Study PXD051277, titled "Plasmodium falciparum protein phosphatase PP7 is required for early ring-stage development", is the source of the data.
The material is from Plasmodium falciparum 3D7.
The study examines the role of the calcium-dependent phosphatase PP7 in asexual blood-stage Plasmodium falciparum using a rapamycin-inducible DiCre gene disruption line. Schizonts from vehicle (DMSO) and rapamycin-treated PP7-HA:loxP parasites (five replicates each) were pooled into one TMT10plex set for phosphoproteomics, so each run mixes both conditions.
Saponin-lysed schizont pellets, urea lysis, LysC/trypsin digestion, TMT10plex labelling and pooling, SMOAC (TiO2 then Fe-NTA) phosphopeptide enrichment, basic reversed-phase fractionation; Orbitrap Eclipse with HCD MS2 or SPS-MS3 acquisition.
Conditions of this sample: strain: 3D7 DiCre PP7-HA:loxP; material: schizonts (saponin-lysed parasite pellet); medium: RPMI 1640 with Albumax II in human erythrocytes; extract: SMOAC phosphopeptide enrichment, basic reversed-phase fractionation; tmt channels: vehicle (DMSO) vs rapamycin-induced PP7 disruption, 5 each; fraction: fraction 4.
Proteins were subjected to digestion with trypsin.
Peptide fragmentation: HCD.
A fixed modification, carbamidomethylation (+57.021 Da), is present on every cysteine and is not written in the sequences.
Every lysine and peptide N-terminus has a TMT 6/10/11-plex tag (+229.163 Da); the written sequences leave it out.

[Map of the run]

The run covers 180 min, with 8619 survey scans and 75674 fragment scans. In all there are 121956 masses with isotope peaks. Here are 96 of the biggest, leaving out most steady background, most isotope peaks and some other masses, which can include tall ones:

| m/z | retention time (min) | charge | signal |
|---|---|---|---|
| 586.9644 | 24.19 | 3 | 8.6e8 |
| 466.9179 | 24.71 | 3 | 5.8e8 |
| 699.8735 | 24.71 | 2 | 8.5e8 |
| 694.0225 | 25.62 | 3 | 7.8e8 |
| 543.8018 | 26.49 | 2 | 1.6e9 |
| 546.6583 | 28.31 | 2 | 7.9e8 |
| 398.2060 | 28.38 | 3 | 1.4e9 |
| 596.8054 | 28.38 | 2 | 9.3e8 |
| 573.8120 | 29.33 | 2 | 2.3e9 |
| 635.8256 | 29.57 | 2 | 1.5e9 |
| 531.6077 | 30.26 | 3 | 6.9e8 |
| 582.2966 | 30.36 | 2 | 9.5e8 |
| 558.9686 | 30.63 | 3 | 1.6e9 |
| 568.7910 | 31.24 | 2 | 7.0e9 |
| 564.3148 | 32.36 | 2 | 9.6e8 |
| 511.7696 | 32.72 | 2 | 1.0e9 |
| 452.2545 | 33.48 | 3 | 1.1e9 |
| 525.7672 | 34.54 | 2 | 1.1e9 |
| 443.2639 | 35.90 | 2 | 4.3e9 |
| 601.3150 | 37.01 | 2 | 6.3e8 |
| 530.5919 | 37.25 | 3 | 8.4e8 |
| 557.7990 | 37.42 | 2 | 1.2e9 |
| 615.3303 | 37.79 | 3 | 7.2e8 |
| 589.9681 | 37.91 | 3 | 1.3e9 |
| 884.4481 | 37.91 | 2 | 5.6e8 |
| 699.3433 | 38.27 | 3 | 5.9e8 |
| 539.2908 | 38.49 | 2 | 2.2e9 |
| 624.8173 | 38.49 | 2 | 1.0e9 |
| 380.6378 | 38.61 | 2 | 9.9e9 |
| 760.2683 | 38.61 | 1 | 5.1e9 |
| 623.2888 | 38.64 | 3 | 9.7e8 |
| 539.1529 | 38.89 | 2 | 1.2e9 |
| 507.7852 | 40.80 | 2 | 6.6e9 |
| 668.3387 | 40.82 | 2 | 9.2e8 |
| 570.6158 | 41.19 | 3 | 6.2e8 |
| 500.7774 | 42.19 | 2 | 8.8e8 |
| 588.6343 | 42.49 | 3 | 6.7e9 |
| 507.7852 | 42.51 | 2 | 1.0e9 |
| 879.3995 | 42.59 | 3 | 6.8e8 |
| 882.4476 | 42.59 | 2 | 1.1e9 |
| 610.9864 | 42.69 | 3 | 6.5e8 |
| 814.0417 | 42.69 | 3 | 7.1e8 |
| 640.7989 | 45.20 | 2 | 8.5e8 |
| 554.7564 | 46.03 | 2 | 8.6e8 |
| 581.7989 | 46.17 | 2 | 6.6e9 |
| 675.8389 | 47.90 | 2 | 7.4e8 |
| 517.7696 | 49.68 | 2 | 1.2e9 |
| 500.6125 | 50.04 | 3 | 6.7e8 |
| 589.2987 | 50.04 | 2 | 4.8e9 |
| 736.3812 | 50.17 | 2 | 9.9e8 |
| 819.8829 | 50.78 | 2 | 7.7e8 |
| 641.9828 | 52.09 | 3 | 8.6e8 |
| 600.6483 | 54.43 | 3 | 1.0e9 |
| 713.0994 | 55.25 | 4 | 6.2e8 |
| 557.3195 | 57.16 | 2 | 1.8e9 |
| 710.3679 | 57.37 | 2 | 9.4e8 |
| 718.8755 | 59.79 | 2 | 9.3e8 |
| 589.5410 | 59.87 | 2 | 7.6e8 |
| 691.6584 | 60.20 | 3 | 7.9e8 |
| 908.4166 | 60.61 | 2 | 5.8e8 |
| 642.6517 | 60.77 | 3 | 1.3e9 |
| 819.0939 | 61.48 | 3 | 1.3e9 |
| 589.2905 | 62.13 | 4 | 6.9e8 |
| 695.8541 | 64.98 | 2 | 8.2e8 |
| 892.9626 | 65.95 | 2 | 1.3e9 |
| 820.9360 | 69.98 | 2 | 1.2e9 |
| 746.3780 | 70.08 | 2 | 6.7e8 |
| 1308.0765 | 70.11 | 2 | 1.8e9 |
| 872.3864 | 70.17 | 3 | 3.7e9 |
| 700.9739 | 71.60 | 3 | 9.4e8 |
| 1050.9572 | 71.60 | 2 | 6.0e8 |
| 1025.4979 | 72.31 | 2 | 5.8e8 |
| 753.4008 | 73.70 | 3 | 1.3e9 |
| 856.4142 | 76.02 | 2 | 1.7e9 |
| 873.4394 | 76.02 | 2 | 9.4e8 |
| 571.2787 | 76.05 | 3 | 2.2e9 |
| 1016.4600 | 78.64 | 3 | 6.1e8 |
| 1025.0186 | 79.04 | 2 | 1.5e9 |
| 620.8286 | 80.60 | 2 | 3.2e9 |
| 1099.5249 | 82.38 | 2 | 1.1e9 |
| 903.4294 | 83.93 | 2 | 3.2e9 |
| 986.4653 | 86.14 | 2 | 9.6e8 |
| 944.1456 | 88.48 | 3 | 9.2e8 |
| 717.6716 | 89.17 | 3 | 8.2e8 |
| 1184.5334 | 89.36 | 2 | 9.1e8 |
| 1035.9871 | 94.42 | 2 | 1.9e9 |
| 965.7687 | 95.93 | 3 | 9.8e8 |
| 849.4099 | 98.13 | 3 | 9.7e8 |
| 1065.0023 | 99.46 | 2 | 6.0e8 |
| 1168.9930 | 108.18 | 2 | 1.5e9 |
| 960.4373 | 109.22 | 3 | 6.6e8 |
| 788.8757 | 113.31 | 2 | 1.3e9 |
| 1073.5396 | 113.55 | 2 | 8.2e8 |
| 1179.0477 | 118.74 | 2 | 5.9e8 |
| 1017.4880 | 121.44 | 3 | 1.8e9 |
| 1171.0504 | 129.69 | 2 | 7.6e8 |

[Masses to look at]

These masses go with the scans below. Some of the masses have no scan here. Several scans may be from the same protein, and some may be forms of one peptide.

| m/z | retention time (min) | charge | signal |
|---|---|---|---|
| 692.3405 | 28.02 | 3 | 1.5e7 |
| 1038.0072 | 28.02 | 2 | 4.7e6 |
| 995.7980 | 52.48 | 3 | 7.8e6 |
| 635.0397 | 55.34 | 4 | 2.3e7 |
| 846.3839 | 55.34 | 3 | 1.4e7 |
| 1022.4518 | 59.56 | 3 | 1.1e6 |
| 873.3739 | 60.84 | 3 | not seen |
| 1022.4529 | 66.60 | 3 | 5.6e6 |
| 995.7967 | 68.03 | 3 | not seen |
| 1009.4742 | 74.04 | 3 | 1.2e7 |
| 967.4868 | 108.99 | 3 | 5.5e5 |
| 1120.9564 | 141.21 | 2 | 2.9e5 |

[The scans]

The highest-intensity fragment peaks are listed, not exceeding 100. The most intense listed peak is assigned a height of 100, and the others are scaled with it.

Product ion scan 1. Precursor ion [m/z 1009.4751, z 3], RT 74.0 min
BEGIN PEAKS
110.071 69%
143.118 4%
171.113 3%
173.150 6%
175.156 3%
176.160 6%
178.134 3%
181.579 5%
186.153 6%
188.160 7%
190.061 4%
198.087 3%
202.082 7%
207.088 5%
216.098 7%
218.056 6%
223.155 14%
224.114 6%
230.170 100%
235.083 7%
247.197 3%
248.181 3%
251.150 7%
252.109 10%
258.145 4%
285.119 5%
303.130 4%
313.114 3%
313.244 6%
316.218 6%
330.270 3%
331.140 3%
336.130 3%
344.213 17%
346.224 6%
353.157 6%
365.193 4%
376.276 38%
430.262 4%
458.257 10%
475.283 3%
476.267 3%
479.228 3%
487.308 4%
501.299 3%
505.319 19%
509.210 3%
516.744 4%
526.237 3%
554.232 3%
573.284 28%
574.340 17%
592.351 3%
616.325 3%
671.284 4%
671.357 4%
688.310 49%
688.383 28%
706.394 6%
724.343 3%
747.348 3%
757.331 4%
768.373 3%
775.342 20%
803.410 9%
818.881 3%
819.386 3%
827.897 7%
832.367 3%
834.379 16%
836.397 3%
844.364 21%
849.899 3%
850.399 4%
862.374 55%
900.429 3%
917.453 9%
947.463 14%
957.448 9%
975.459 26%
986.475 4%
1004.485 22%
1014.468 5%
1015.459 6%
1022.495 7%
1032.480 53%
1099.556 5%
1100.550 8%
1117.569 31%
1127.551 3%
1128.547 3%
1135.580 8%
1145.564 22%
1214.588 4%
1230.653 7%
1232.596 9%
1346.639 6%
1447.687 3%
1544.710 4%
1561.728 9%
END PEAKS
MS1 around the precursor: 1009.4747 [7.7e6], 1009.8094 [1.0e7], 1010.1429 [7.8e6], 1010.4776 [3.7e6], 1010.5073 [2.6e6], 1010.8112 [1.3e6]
Fragment ions: imm. H 110.07; internal IG-CO 143.12; internal IG 171.11; internal NT-H2O 198.09; internal SN 202.08; internal NT 216.10; internal HI-CO 223.16; internal NH-CO 224.11; whole tag 230.17; internal HI 251.15; internal NH 252.11; internal SIG 258.15; internal SNT-H2O 285.12; internal SNT 303.13; a(1) 316.22; b(1) 344.21; internal TNH 353.16; internal NHI 365.19; y(1) 376.28; a(2) 430.26; b(2) 458.26; y(2)-H2O 487.31; y(2) 505.32; b(3) 573.28; y(3)-H3PO4 574.34; b(4)-NH3 671.28; b(4) 688.31; y(4)-H3PO4 688.38; y(10)-H2O++ 724.34; a(5) 747.35; b(5)-H2O 757.33; b(5) 775.34; y(5)-H3PO4 803.41; a(6) 834.38; b(6)-H2O 844.36; b(14)++ 849.90; b(14)++ M+1 850.40; b(6) 862.37; y(6)-H3PO4 917.45; a(7) 947.46; b(7)-H2O 957.45; b(7) 975.46; y(7)-H3PO4 1004.49; b(8)-H2O 1014.47; b(8)-NH3 1015.46; b(8) 1032.48; y(8)-H3PO4 1117.57; b(9)-H2O 1127.55; b(9)-NH3 1128.55; b(9) 1145.56; b(10)-H2O 1214.59; y(9)-H3PO4 1230.65; b(10) 1232.60; b(11) 1346.64; b(12) 1447.69; b(13)-NH3 1544.71; b(13) 1561.73
Putative IDs:
1) NNDDSSIGLSNTNHILSNDNS(ph)EK | fairly confident, 85%
2) NNDDSSIGLSNTNHILS(ph)NDNSEK | doubtful, 10%
Positional isomers that this scan does not fully resolve.
Source protein: Uncharacterized protein (PF3D7_1419400, Q8ILQ6)

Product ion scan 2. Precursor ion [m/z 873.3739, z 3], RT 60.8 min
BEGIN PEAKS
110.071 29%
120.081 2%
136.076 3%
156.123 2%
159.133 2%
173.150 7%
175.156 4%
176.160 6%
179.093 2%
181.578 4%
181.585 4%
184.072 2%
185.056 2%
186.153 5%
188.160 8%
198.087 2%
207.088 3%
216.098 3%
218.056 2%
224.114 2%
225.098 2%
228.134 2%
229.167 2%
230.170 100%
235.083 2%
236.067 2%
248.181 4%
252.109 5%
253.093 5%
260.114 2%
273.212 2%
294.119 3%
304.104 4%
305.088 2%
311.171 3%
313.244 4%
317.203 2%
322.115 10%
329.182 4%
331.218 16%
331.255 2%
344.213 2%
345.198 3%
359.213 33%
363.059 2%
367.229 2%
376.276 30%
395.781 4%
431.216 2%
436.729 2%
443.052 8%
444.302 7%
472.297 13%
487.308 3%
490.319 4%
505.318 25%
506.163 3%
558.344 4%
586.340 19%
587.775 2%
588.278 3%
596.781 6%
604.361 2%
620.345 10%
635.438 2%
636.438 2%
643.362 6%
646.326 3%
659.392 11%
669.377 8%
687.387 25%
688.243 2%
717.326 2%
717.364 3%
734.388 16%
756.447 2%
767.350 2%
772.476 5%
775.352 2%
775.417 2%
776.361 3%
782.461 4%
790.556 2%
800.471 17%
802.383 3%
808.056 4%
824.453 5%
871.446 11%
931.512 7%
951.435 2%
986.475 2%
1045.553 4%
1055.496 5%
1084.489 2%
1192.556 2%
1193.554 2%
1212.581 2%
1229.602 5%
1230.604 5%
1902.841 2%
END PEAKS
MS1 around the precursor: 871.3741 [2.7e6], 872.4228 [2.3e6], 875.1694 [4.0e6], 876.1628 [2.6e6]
Fragment ions: imm. H 110.07; internal NT-H2O 198.09; internal NT 216.10; internal HN-CO 224.11; internal DH-CO 225.10; internal IN 228.13; whole tag 230.17; internal HN 252.11; internal DH 253.09; internal INT-H2O 311.17; internal INT 329.18; a(1) 331.22; b(1) 359.21; y(1) 376.28; a(2) 444.30; b(2) 472.30; y(2)-H2O 487.31; y(2) 505.32; a(3) 558.34; b(3) 586.34; y(8)-H3PO4++ 596.78; y(3) 620.35; a(4) 659.39; b(4)-H2O 669.38; b(4) 687.39; y(4)-NH3 717.36; y(4) 734.39; a(5) 772.48; b(5)-H2O 782.46; b(5) 800.47; y(5) 871.45; b(6) 931.51; y(6) 986.48; b(7) 1045.55; y(7)-H3PO4 1055.50; y(8)-H3PO4 1192.56; y(8)-H3PO4 M+1 1193.55; b(9)-H3PO4 1229.60; b(9)-H3PO4 M+1 1230.60
Putative IDs:
1) EINTIMNS(ph)DHS(ph)DHNDEK isolated at M+1 | confident, 99%
Source protein: Uncharacterized protein (PF3D7_1419400, Q8ILQ6)

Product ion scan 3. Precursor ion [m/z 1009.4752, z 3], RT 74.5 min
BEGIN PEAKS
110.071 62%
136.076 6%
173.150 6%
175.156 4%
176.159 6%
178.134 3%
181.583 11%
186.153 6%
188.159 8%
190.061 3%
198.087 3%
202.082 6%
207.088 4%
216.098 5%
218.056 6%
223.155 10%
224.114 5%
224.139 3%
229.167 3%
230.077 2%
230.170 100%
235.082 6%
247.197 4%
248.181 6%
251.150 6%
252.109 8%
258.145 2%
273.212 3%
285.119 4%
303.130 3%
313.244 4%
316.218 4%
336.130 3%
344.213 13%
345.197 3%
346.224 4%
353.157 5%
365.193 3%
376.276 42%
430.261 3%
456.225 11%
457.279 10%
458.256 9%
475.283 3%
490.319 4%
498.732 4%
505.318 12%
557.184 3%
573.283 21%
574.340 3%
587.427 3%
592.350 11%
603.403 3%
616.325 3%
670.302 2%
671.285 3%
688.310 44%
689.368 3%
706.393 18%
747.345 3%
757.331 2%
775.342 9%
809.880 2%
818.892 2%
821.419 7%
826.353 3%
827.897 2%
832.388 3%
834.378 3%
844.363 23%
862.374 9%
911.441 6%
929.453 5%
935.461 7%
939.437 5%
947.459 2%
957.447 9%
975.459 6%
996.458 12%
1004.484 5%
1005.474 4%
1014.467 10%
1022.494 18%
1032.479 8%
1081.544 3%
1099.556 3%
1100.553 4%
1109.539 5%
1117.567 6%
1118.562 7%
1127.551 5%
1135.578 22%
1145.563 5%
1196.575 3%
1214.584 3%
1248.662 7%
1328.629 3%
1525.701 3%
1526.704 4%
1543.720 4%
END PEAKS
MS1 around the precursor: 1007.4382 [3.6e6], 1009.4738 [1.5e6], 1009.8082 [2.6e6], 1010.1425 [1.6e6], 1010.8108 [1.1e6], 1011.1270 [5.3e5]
The same precursor as scan 1. A modification may sit on another residue here, which would move the fragments between the two sites. Shared peaks include that scan's b(4), b(5), b(6), b(7), b(8), b(9), y(1) and y(2).
Fragment ions: imm. H 110.07; internal NT-H2O 198.09; internal SN 202.08; internal NT 216.10; internal HI-CO 223.16; internal NH-CO 224.11; internal ND 230.08; whole tag 230.17; internal HI 251.15; internal NH 252.11; internal SIG 258.15; a(1) 316.22; b(1) 344.21; internal TNH 353.16; internal NHI 365.19; y(1) 376.28; a(2) 430.26; b(2) 458.26; y(2) 505.32; b(3) 573.28; y(3)-H2O 574.34; y(3) 592.35; y(9)-NH3++ 616.33; b(4)-H2O 670.30; b(4)-NH3 671.29; b(4) 688.31; y(4)-NH3 689.37; y(4) 706.39; a(5) 747.35; b(5)-H2O 757.33; b(5) 775.34; y(5) 821.42; a(6) 834.38; b(6)-H2O 844.36; b(6) 862.37; y(6) 935.46; a(7) 947.46; b(7)-H2O 957.45; b(7) 975.46; y(7)-H2O 1004.48; y(7)-NH3 1005.47; b(8)-H2O 1014.47; y(7) 1022.49; b(8) 1032.48; y(8)-H2O 1117.57; y(8)-NH3 1118.56; b(9)-H2O 1127.55; y(8) 1135.58; b(9) 1145.56; b(10)-H3PO4 1214.58; y(9) 1248.66; b(11)-H3PO4 1328.63; b(13)-H3PO4 1543.72
Putative IDs:
1) NNDDSSIGLS(ph)NTNHILSNDNSEK | leaning, 80%
2) NNDDSSIGLSNT(ph)NHILSNDNSEK | doubtful, 15%
Positional isomers that this scan does not fully resolve.
Source protein: Uncharacterized protein (PF3D7_1419400, Q8ILQ6)

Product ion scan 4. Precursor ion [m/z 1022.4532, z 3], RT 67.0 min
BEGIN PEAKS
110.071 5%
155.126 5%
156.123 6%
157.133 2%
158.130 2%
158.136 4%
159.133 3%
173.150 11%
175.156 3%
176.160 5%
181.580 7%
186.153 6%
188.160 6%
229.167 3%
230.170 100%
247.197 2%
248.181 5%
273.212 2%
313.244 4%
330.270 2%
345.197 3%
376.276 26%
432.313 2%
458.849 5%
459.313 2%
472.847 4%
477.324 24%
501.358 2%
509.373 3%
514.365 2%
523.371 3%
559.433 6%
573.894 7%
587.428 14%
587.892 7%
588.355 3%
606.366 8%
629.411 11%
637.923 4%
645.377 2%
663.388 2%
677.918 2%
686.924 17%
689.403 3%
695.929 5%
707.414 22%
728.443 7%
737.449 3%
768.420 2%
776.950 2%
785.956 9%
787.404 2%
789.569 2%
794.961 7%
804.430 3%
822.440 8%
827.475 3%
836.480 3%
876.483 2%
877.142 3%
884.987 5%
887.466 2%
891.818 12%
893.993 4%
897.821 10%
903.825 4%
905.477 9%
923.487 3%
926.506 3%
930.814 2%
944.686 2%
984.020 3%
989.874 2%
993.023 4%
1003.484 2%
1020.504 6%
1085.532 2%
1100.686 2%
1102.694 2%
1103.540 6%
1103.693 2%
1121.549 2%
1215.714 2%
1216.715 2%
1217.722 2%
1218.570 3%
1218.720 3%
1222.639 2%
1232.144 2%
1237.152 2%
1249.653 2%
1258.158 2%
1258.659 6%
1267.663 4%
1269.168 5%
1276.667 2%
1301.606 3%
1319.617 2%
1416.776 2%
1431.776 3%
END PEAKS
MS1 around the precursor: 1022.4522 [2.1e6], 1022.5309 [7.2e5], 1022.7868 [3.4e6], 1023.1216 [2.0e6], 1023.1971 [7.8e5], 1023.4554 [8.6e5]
Fragment ions: whole tag 230.17; y(1) 376.28; y(2)-H2O 459.31; b(2)++ 472.85; y(2) 477.32; b(3)-H2O++ 514.37; b(3)++ 523.37; a(1) 559.43; b(1) 587.43; b(4)++ 587.89; y(3)-H2O 588.36; y(3) 606.37; b(5)-H3PO4++ 629.41; b(6)-H3PO4++ 686.92; y(4)-H2O 689.40; y(4) 707.41; y(5)-H2O 804.43; y(5) 822.44; y(6)-H3PO4 905.48; b(2) 944.69; y(7)-H3PO4 1020.50
Putative IDs:
1) KKTET(ph)DT(ph)DT(ph)DT(ph)DTETK | fairly confident, 90%
2) KKT(ph)ETDT(ph)DT(ph)DT(ph)DTETK | doubtful, 5%
Positional isomers that this scan does not fully resolve.
Source protein: Uncharacterized protein (PF3D7_1419400, Q8ILQ6)

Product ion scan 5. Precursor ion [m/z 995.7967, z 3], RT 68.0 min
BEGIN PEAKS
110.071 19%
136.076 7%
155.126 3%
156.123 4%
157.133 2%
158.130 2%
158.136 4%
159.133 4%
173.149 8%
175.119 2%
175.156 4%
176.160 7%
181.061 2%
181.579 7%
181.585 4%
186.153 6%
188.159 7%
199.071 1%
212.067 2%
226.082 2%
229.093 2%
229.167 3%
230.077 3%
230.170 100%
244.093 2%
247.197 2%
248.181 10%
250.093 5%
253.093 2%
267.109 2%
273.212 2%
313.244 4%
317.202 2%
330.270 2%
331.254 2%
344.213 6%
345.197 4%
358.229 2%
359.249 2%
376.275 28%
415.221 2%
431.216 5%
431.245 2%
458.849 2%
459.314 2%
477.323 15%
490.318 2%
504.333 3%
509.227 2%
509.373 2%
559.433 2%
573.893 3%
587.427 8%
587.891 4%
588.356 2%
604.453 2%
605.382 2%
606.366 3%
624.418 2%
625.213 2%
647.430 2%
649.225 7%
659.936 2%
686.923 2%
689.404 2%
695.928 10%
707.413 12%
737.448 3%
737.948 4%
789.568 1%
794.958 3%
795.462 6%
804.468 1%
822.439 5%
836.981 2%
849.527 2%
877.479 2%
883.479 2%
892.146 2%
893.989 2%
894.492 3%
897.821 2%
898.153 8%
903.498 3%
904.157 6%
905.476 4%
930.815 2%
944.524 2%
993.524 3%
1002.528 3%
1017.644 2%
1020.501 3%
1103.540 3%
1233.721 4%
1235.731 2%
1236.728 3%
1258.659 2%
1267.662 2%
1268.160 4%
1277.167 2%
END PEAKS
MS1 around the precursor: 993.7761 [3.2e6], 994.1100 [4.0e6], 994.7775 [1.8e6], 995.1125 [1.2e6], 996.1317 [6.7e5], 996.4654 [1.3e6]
Relative to scan 4, this peptide measures about 79.97 Da lighter. Recurring here: that scan's b(1), b(4)++, y(1), y(2), y(3), y(4) and y(5).
Fragment ions: whole tag 230.17; y(1)-NH3 359.25; y(1) 376.28; y(2)-H2O 459.31; y(2) 477.32; a(1) 559.43; b(1) 587.43; b(4)++ 587.89; y(3)-H2O 588.36; y(3) 606.37; b(6)-H2O++ 686.92; y(4)-H2O 689.40; b(6)++ 695.93; y(4) 707.41; b(7)-H3PO4++ 737.45; b(7)-H3PO4++ M+1 737.95; b(8)-H3PO4++ 794.96; b(8)-H3PO4++ M+1 795.46; y(5) 822.44; y(6)-H3PO4 905.48; y(7)-H3PO4 1020.50
Putative IDs:
1) KKTETDT(ph)DT(ph)DT(ph)DTETK | leaning, 80%
2) KKTET(ph)DTDT(ph)DT(ph)DTETK | doubtful, 15%
Positional isomers that this scan does not fully resolve.
Source protein: Uncharacterized protein (PF3D7_1419400, Q8ILQ6)

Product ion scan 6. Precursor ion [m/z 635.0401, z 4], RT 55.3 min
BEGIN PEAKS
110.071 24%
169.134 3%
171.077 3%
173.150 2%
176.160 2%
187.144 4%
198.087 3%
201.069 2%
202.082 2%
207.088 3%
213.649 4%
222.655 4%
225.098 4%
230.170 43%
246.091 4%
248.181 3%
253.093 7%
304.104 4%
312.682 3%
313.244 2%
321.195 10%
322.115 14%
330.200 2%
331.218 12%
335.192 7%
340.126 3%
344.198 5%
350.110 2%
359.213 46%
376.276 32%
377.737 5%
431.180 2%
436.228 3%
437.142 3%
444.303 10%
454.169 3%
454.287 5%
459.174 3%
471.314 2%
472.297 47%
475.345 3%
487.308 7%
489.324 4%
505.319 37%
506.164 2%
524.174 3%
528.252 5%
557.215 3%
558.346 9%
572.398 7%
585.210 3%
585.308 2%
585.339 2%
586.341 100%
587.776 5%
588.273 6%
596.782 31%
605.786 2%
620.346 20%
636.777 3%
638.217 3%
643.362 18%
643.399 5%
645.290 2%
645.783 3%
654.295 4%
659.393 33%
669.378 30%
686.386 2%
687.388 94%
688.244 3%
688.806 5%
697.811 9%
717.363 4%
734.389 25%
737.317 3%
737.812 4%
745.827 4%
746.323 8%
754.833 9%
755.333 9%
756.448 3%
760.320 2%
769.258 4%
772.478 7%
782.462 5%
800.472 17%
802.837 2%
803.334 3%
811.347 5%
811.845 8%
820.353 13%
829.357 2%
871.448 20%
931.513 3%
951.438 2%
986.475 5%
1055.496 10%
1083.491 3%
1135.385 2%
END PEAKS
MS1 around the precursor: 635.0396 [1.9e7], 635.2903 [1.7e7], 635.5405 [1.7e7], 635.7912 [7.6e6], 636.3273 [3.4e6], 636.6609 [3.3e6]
Fragment ions: imm. H 110.07; internal NS 202.08; internal DH-CO 225.10; whole tag 230.17; internal MN 246.09; internal DH 253.09; internal SDH-H2O 322.12; a(1) 331.22; internal SDH 340.13; b(1) 359.21; y(1) 376.28; y(5)++ 436.23; a(2) 444.30; internal NSDH 454.17; b(2)-H2O 454.29; b(2) 472.30; y(2)-H2O 487.31; y(2) 505.32; y(7)-H3PO4++ 528.25; a(3) 558.35; b(3) 586.34; y(8)-H3PO4++ 596.78; y(3) 620.35; y(9)-H3PO4++ 654.30; a(4) 659.39; b(4)-H2O 669.38; b(4) 687.39; y(10)-H3PO4++ 697.81; y(4)-NH3 717.36; y(4) 734.39; y(11)-H3PO4++ 754.83; y(11)-H3PO4++ M+1 755.33; a(5) 772.48; b(5)-H2O 782.46; b(5) 800.47; y(12)-H3PO4++ 820.35; y(5) 871.45; b(6) 931.51; y(6) 986.48; y(7)-H3PO4 1055.50
Putative IDs:
1) EINTIMNSDHS(ph)DHNDEK | confident, 98%
Source protein: Uncharacterized protein (PF3D7_1419400, Q8ILQ6)

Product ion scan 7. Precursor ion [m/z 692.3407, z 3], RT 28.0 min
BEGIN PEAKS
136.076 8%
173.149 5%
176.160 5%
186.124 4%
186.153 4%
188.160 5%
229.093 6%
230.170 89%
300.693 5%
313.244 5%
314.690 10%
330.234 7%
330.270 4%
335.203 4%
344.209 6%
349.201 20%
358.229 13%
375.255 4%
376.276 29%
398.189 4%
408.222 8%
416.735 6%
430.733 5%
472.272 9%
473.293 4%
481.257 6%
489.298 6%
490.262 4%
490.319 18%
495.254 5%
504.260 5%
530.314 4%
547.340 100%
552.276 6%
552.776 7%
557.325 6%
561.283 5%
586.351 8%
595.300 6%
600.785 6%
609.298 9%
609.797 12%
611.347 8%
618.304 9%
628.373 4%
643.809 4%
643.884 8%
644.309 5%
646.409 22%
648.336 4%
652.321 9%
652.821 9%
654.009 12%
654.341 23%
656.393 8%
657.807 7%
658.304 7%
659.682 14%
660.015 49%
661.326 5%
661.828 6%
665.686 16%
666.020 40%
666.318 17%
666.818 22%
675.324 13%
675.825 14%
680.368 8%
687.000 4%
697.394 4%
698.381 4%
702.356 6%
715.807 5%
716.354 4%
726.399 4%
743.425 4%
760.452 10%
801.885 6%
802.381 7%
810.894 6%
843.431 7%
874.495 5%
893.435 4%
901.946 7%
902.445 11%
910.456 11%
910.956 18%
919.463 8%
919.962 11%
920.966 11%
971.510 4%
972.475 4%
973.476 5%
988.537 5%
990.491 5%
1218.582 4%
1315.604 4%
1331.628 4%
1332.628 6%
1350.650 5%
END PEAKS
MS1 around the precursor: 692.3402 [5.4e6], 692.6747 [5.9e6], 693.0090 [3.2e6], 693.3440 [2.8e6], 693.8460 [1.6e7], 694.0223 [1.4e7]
Fragment ions: imm. Y 136.08; whole tag 230.17; b(3)++ 314.69; a(1) 330.23; b(4)-H3PO4++ 349.20; b(1) 358.23; y(1) 376.28; b(4)++ 398.19; b(5)-H3PO4++ 430.73; b(2) 472.27; y(2)-NH3 473.29; y(2) 490.32; b(6)-H3PO4++ 495.25; y(3)-NH3 530.31; y(3) 547.34; b(7)-H3PO4++ 552.28; b(7)-H3PO4++ M+1 552.78; b(8)-H3PO4++ 609.30; b(8)-H3PO4++ M+1 609.80; b(3)-NH3 611.35; b(3) 628.37; y(4) 646.41; parent-H3PO4+++ 659.68; b(9)-H3PO4++ 666.32; b(9)-H3PO4++ M+1 666.82; b(4)-H3PO4 697.39; y(10)-NH3++ 715.81; y(5)-NH3 743.43; y(5) 760.45; y(11)++ 802.38; y(6) 874.50; y(7)-NH3 971.51; y(7) 988.54; b(9)-H3PO4 1331.63
Putative IDs:
1) QNRS(ph)YENNNVGNK | confident, 99%
Source protein: Uncharacterized protein (PF3D7_1419400, Q8ILQ6)

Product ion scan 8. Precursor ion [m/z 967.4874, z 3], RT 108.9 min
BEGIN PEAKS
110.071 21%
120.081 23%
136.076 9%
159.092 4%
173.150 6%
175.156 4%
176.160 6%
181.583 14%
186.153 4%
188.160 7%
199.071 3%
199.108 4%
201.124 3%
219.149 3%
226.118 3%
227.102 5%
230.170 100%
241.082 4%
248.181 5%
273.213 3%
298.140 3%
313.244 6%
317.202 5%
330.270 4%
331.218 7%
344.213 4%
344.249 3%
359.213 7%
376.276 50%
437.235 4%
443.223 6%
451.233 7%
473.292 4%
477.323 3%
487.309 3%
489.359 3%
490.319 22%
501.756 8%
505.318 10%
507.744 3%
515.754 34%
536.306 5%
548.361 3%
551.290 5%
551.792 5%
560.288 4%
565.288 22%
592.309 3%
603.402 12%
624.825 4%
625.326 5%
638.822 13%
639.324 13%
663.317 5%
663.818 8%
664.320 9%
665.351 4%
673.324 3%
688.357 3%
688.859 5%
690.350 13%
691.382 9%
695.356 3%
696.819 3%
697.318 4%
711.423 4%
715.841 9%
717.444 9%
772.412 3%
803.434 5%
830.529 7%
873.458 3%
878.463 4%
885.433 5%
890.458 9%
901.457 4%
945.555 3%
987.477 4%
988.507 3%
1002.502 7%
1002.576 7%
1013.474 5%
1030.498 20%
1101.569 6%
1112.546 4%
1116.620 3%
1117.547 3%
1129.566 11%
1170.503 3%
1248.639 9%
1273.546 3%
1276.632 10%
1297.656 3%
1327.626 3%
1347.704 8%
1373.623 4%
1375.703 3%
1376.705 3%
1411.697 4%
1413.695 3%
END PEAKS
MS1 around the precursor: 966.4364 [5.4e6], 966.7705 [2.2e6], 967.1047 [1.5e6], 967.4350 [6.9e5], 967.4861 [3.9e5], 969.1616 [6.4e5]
Fragment ions: imm. F 120.08; whole tag 230.17; y(1) 376.28; b(5)++ 451.23; y(2)-NH3 473.29; y(2) 490.32; b(6)++ 515.75; b(7)++ 565.29; y(3) 603.40; b(8)++ 638.82; b(8)++ M+1 639.32; b(9)++ 688.36; b(9)++ M+1 688.86; y(4) 717.44; b(4) 772.41; y(5) 830.53; a(5) 873.46; b(5) 901.46; y(6) 945.56; a(6) 1002.50; y(7) 1002.58; b(6)-NH3 1013.47; b(6) 1030.50; a(7) 1101.57; b(7)-NH3 1112.55; y(8) 1116.62; b(7) 1129.57; a(8) 1248.64; b(8) 1276.63; a(9) 1347.70; b(9) 1375.70; b(9) M+1 1376.71
Putative IDs:
1) RQEEEEVFVIS(ph)ENGDLNLNK | confident, 99%
Source protein: Uncharacterized protein (PF3D7_1419400, Q8ILQ6)

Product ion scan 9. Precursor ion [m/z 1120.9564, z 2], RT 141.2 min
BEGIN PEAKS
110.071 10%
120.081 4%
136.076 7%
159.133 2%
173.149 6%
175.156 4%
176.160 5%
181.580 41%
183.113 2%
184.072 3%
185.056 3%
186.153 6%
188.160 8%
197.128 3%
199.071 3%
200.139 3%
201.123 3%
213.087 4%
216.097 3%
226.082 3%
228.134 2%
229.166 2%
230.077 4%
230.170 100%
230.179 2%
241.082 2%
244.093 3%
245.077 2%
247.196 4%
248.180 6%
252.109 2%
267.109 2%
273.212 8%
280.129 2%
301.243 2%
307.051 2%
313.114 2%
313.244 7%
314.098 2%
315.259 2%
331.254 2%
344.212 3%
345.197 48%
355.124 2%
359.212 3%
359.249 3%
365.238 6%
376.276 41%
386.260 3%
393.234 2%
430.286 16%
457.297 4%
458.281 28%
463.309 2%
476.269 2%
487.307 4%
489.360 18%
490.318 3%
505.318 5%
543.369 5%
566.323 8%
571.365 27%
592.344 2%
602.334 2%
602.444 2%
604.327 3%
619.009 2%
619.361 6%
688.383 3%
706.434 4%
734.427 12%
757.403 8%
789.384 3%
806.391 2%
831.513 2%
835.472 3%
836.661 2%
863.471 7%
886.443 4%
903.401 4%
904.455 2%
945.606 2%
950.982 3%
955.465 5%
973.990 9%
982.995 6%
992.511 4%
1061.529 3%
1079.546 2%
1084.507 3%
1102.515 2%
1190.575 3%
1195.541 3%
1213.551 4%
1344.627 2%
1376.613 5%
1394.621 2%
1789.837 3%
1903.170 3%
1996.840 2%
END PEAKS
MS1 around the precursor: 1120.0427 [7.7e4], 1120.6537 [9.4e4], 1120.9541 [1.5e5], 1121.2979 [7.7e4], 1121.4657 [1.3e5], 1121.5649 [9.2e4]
Fragment ions: imm. Y 136.08; whole tag 230.17; b(1) 345.20; y(1)-NH3 359.25; y(1) 376.28; a(2) 430.29; b(2) 458.28; y(2)-H2O 487.31; y(2) 505.32; a(3) 543.37; b(3) 571.37; y(3)-NH3 602.33; y(3) 619.36; y(4)-H3PO4 688.38; a(4) 706.43; b(4) 734.43; a(5) 835.47; b(5) 863.47; b(6) 992.51; b(7)-H3PO4 1061.53; b(8)-H3PO4 1190.58
Putative IDs:
1) DILYEES(ph)ES(ph)S(ph)NEK | fairly confident, 90%
Source protein: Uncharacterized protein (PF3D7_1419400, Q8ILQ6)

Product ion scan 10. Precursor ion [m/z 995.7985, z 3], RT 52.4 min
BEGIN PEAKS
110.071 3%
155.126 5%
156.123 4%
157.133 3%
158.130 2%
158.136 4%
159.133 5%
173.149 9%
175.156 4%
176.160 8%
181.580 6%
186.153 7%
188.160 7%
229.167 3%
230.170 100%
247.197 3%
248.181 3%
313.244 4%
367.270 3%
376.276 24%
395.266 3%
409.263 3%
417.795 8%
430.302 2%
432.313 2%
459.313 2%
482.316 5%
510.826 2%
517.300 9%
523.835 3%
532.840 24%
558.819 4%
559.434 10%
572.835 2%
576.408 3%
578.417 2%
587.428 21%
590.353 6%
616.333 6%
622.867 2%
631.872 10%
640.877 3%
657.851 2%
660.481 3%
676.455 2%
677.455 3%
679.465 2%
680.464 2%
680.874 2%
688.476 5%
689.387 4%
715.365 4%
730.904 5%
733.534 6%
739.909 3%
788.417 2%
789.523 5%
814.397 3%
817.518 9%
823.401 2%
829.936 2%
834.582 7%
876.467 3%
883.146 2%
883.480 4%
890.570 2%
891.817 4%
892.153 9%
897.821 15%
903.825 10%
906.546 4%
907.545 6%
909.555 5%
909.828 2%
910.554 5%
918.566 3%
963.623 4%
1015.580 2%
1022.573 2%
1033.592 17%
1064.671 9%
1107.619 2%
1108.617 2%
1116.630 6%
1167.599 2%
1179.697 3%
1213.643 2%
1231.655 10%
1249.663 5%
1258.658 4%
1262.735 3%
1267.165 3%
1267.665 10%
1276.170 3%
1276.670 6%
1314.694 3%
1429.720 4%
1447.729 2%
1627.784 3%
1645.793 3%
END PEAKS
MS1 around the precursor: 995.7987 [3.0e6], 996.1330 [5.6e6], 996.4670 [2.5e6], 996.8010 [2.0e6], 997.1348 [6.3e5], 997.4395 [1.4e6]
Fragment ions: whole tag 230.17; y(2)++ 367.27; y(1) 376.28; b(3)++ 409.26; y(3)++ 417.80; y(4)++ 482.32; b(5)++ 517.30; y(5)-H2O++ 523.84; y(5)++ 532.84; b(6)-H3PO4++ 558.82; a(1) 559.43; b(1) 587.43; y(6)++ 590.35; b(7)-H3PO4++ 616.33; y(7)-H3PO4++ 631.87; a(2) 660.48; b(2) 688.48; y(8)-H3PO4++ 689.39; y(2) 733.53; a(3) 789.52; b(3) 817.52; y(3) 834.58; a(4) 890.57; b(4) 918.57; y(4) 963.62; b(5)-H2O 1015.58; b(5) 1033.59; y(5) 1064.67; b(6)-H3PO4 1116.63; y(6) 1179.70; b(7)-H3PO4 1231.66; y(7)-H3PO4 1262.74
Putative IDs:
1) KTETDT(ph)DT(ph)DT(ph)DTETKK | confident, 99%
Source protein: Uncharacterized protein (PF3D7_1419400, Q8ILQ6)

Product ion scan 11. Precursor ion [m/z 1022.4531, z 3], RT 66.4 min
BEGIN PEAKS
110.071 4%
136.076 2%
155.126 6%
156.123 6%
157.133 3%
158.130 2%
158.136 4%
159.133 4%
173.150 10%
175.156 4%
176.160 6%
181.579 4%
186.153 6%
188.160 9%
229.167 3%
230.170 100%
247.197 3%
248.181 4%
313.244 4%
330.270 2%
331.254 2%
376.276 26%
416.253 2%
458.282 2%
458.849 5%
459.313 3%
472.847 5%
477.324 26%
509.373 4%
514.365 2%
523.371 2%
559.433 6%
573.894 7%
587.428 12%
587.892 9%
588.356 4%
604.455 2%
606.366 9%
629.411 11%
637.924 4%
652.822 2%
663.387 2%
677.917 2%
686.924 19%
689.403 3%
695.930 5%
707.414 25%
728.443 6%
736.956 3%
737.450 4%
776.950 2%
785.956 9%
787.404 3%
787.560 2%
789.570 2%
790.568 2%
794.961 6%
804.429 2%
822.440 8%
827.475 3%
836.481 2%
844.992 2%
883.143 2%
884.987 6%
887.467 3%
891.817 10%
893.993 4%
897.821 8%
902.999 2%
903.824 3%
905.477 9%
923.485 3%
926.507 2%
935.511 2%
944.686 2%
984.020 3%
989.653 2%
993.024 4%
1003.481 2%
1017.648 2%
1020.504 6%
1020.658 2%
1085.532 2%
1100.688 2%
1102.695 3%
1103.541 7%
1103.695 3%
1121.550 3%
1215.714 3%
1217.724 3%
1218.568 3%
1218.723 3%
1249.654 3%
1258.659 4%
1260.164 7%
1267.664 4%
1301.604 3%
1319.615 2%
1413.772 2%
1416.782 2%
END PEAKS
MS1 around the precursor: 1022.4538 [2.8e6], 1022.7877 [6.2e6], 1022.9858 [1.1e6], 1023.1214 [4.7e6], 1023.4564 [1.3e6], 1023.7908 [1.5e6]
Same precursor as scan 4. Shared peaks include that scan's b(2)++, b(3)++, b(4)++, y(1), y(2), y(3), y(4) and y(5).
Fragment ions: whole tag 230.17; y(1) 376.28; y(2)-H2O 459.31; b(2)++ 472.85; y(2) 477.32; b(3)-H2O++ 514.37; b(3)++ 523.37; a(1) 559.43; b(1) 587.43; b(4)++ 587.89; y(3)-H2O 588.36; y(3) 606.37; b(5)-H3PO4++ 629.41; b(6)-H3PO4++ 686.92; y(4)-H2O 689.40; y(4) 707.41; y(5)-H2O 804.43; y(5) 822.44; y(6)-H3PO4 905.48; b(2) 944.69; y(7)-H3PO4 1020.50
Putative IDs:
1) KKTET(ph)DT(ph)DT(ph)DT(ph)DTETK | fairly confident, 90%
2) KKT(ph)ETDT(ph)DT(ph)DT(ph)DTETK | doubtful, 5%
Positional isomers that this scan does not fully resolve.
Source protein: Uncharacterized protein (PF3D7_1419400, Q8ILQ6)

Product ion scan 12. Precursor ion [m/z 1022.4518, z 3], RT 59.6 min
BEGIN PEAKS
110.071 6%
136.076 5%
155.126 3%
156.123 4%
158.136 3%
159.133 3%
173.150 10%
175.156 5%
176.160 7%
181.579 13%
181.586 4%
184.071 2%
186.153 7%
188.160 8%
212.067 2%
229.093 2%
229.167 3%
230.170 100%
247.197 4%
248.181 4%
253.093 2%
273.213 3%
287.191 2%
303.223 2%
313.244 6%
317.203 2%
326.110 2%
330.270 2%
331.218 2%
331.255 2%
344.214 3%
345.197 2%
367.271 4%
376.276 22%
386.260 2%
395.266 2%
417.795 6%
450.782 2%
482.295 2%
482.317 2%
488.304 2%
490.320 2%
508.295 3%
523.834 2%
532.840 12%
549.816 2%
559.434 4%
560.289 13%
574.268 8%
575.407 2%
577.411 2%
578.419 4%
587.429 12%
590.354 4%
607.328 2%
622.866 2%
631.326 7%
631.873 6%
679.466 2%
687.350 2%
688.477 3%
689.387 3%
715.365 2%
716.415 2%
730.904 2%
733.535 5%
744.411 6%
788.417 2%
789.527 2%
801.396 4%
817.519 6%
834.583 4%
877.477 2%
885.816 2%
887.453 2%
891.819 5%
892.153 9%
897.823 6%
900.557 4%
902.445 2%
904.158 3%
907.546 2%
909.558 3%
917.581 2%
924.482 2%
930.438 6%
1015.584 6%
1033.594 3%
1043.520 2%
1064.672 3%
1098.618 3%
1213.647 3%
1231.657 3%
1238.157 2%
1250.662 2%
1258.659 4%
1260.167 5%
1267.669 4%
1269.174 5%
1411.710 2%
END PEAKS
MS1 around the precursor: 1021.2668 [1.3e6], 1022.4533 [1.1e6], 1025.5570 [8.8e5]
Against scan 10, the neutral mass is about 79.96 Da heavier. Shared peaks include scan 10's y(2), y(2)++, y(3), y(3)++, y(4)++, y(5), y(5)++ and y(6)++.
Fragment ions: whole tag 230.17; y(2)++ 367.27; y(1) 376.28; y(3)++ 417.80; b(4)-H3PO4++ 450.78; y(4)++ 482.32; b(5)-H3PO4++ 508.30; y(5)-H2O++ 523.83; y(5)++ 532.84; a(1) 559.43; b(1) 587.43; y(6)++ 590.35; y(7)-H3PO4++ 631.87; b(2) 688.48; y(8)-H3PO4++ 689.39; y(2) 733.54; a(3) 789.53; b(3) 817.52; y(3) 834.58; b(4)-H3PO4 900.56; b(5)-H3PO4 1015.58; y(5) 1064.67
Putative IDs:
1) KTET(ph)DT(ph)DT(ph)DT(ph)DTETKK | fairly confident, 95%
Source protein: Uncharacterized protein (PF3D7_1419400, Q8ILQ6)

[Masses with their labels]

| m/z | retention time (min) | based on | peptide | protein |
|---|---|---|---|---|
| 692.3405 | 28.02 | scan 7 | QNRS(ph)YENNNVGNK | Uncharacterized protein (Q8ILQ6) |
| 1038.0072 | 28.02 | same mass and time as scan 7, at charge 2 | QNRS(ph)YENNNVGNK | Uncharacterized protein (Q8ILQ6) |
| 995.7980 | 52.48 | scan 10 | KTETDT(ph)DT(ph)DT(ph)DTETKK | Uncharacterized protein (Q8ILQ6) |
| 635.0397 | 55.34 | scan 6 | EINTIMNSDHS(ph)DHNDEK | Uncharacterized protein (Q8ILQ6) |
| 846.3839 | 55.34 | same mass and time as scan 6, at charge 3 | EINTIMNSDHS(ph)DHNDEK | Uncharacterized protein (Q8ILQ6) |
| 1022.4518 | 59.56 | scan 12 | KTET(ph)DT(ph)DT(ph)DT(ph)DTETKK | Uncharacterized protein (Q8ILQ6) |
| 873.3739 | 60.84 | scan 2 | EINTIMNS(ph)DHS(ph)DHNDEK isolated at M+1 | Uncharacterized protein (Q8ILQ6) |
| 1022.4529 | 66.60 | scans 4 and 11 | KKTET(ph)DT(ph)DT(ph)DT(ph)DTETK (site uncertain) | Uncharacterized protein (Q8ILQ6) |
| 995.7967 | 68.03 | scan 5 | KKTETDT(ph)DT(ph)DT(ph)DTETK (site uncertain) | Uncharacterized protein (Q8ILQ6) |
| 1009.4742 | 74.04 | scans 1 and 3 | NNDDSSIGLSNTNHILSNDNS(ph)EK (site uncertain) | Uncharacterized protein (Q8ILQ6) |
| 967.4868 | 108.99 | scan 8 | RQEEEEVFVIS(ph)ENGDLNLNK | Uncharacterized protein (Q8ILQ6) |
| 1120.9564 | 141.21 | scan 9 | DILYEES(ph)ES(ph)S(ph)NEK | Uncharacterized protein (Q8ILQ6) |

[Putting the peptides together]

- Scans 1, 2, 3, 4, 5, 6, 7, 8, 9, 10, 11 and 12: 7 peptides of Uncharacterized protein (PF3D7_1419400, Q8ILQ6). These scans cover residues 460-472, 795-814, 1011-1023, 1230-1246, 1721-1743 and 1756-1772 of its 2201 residues.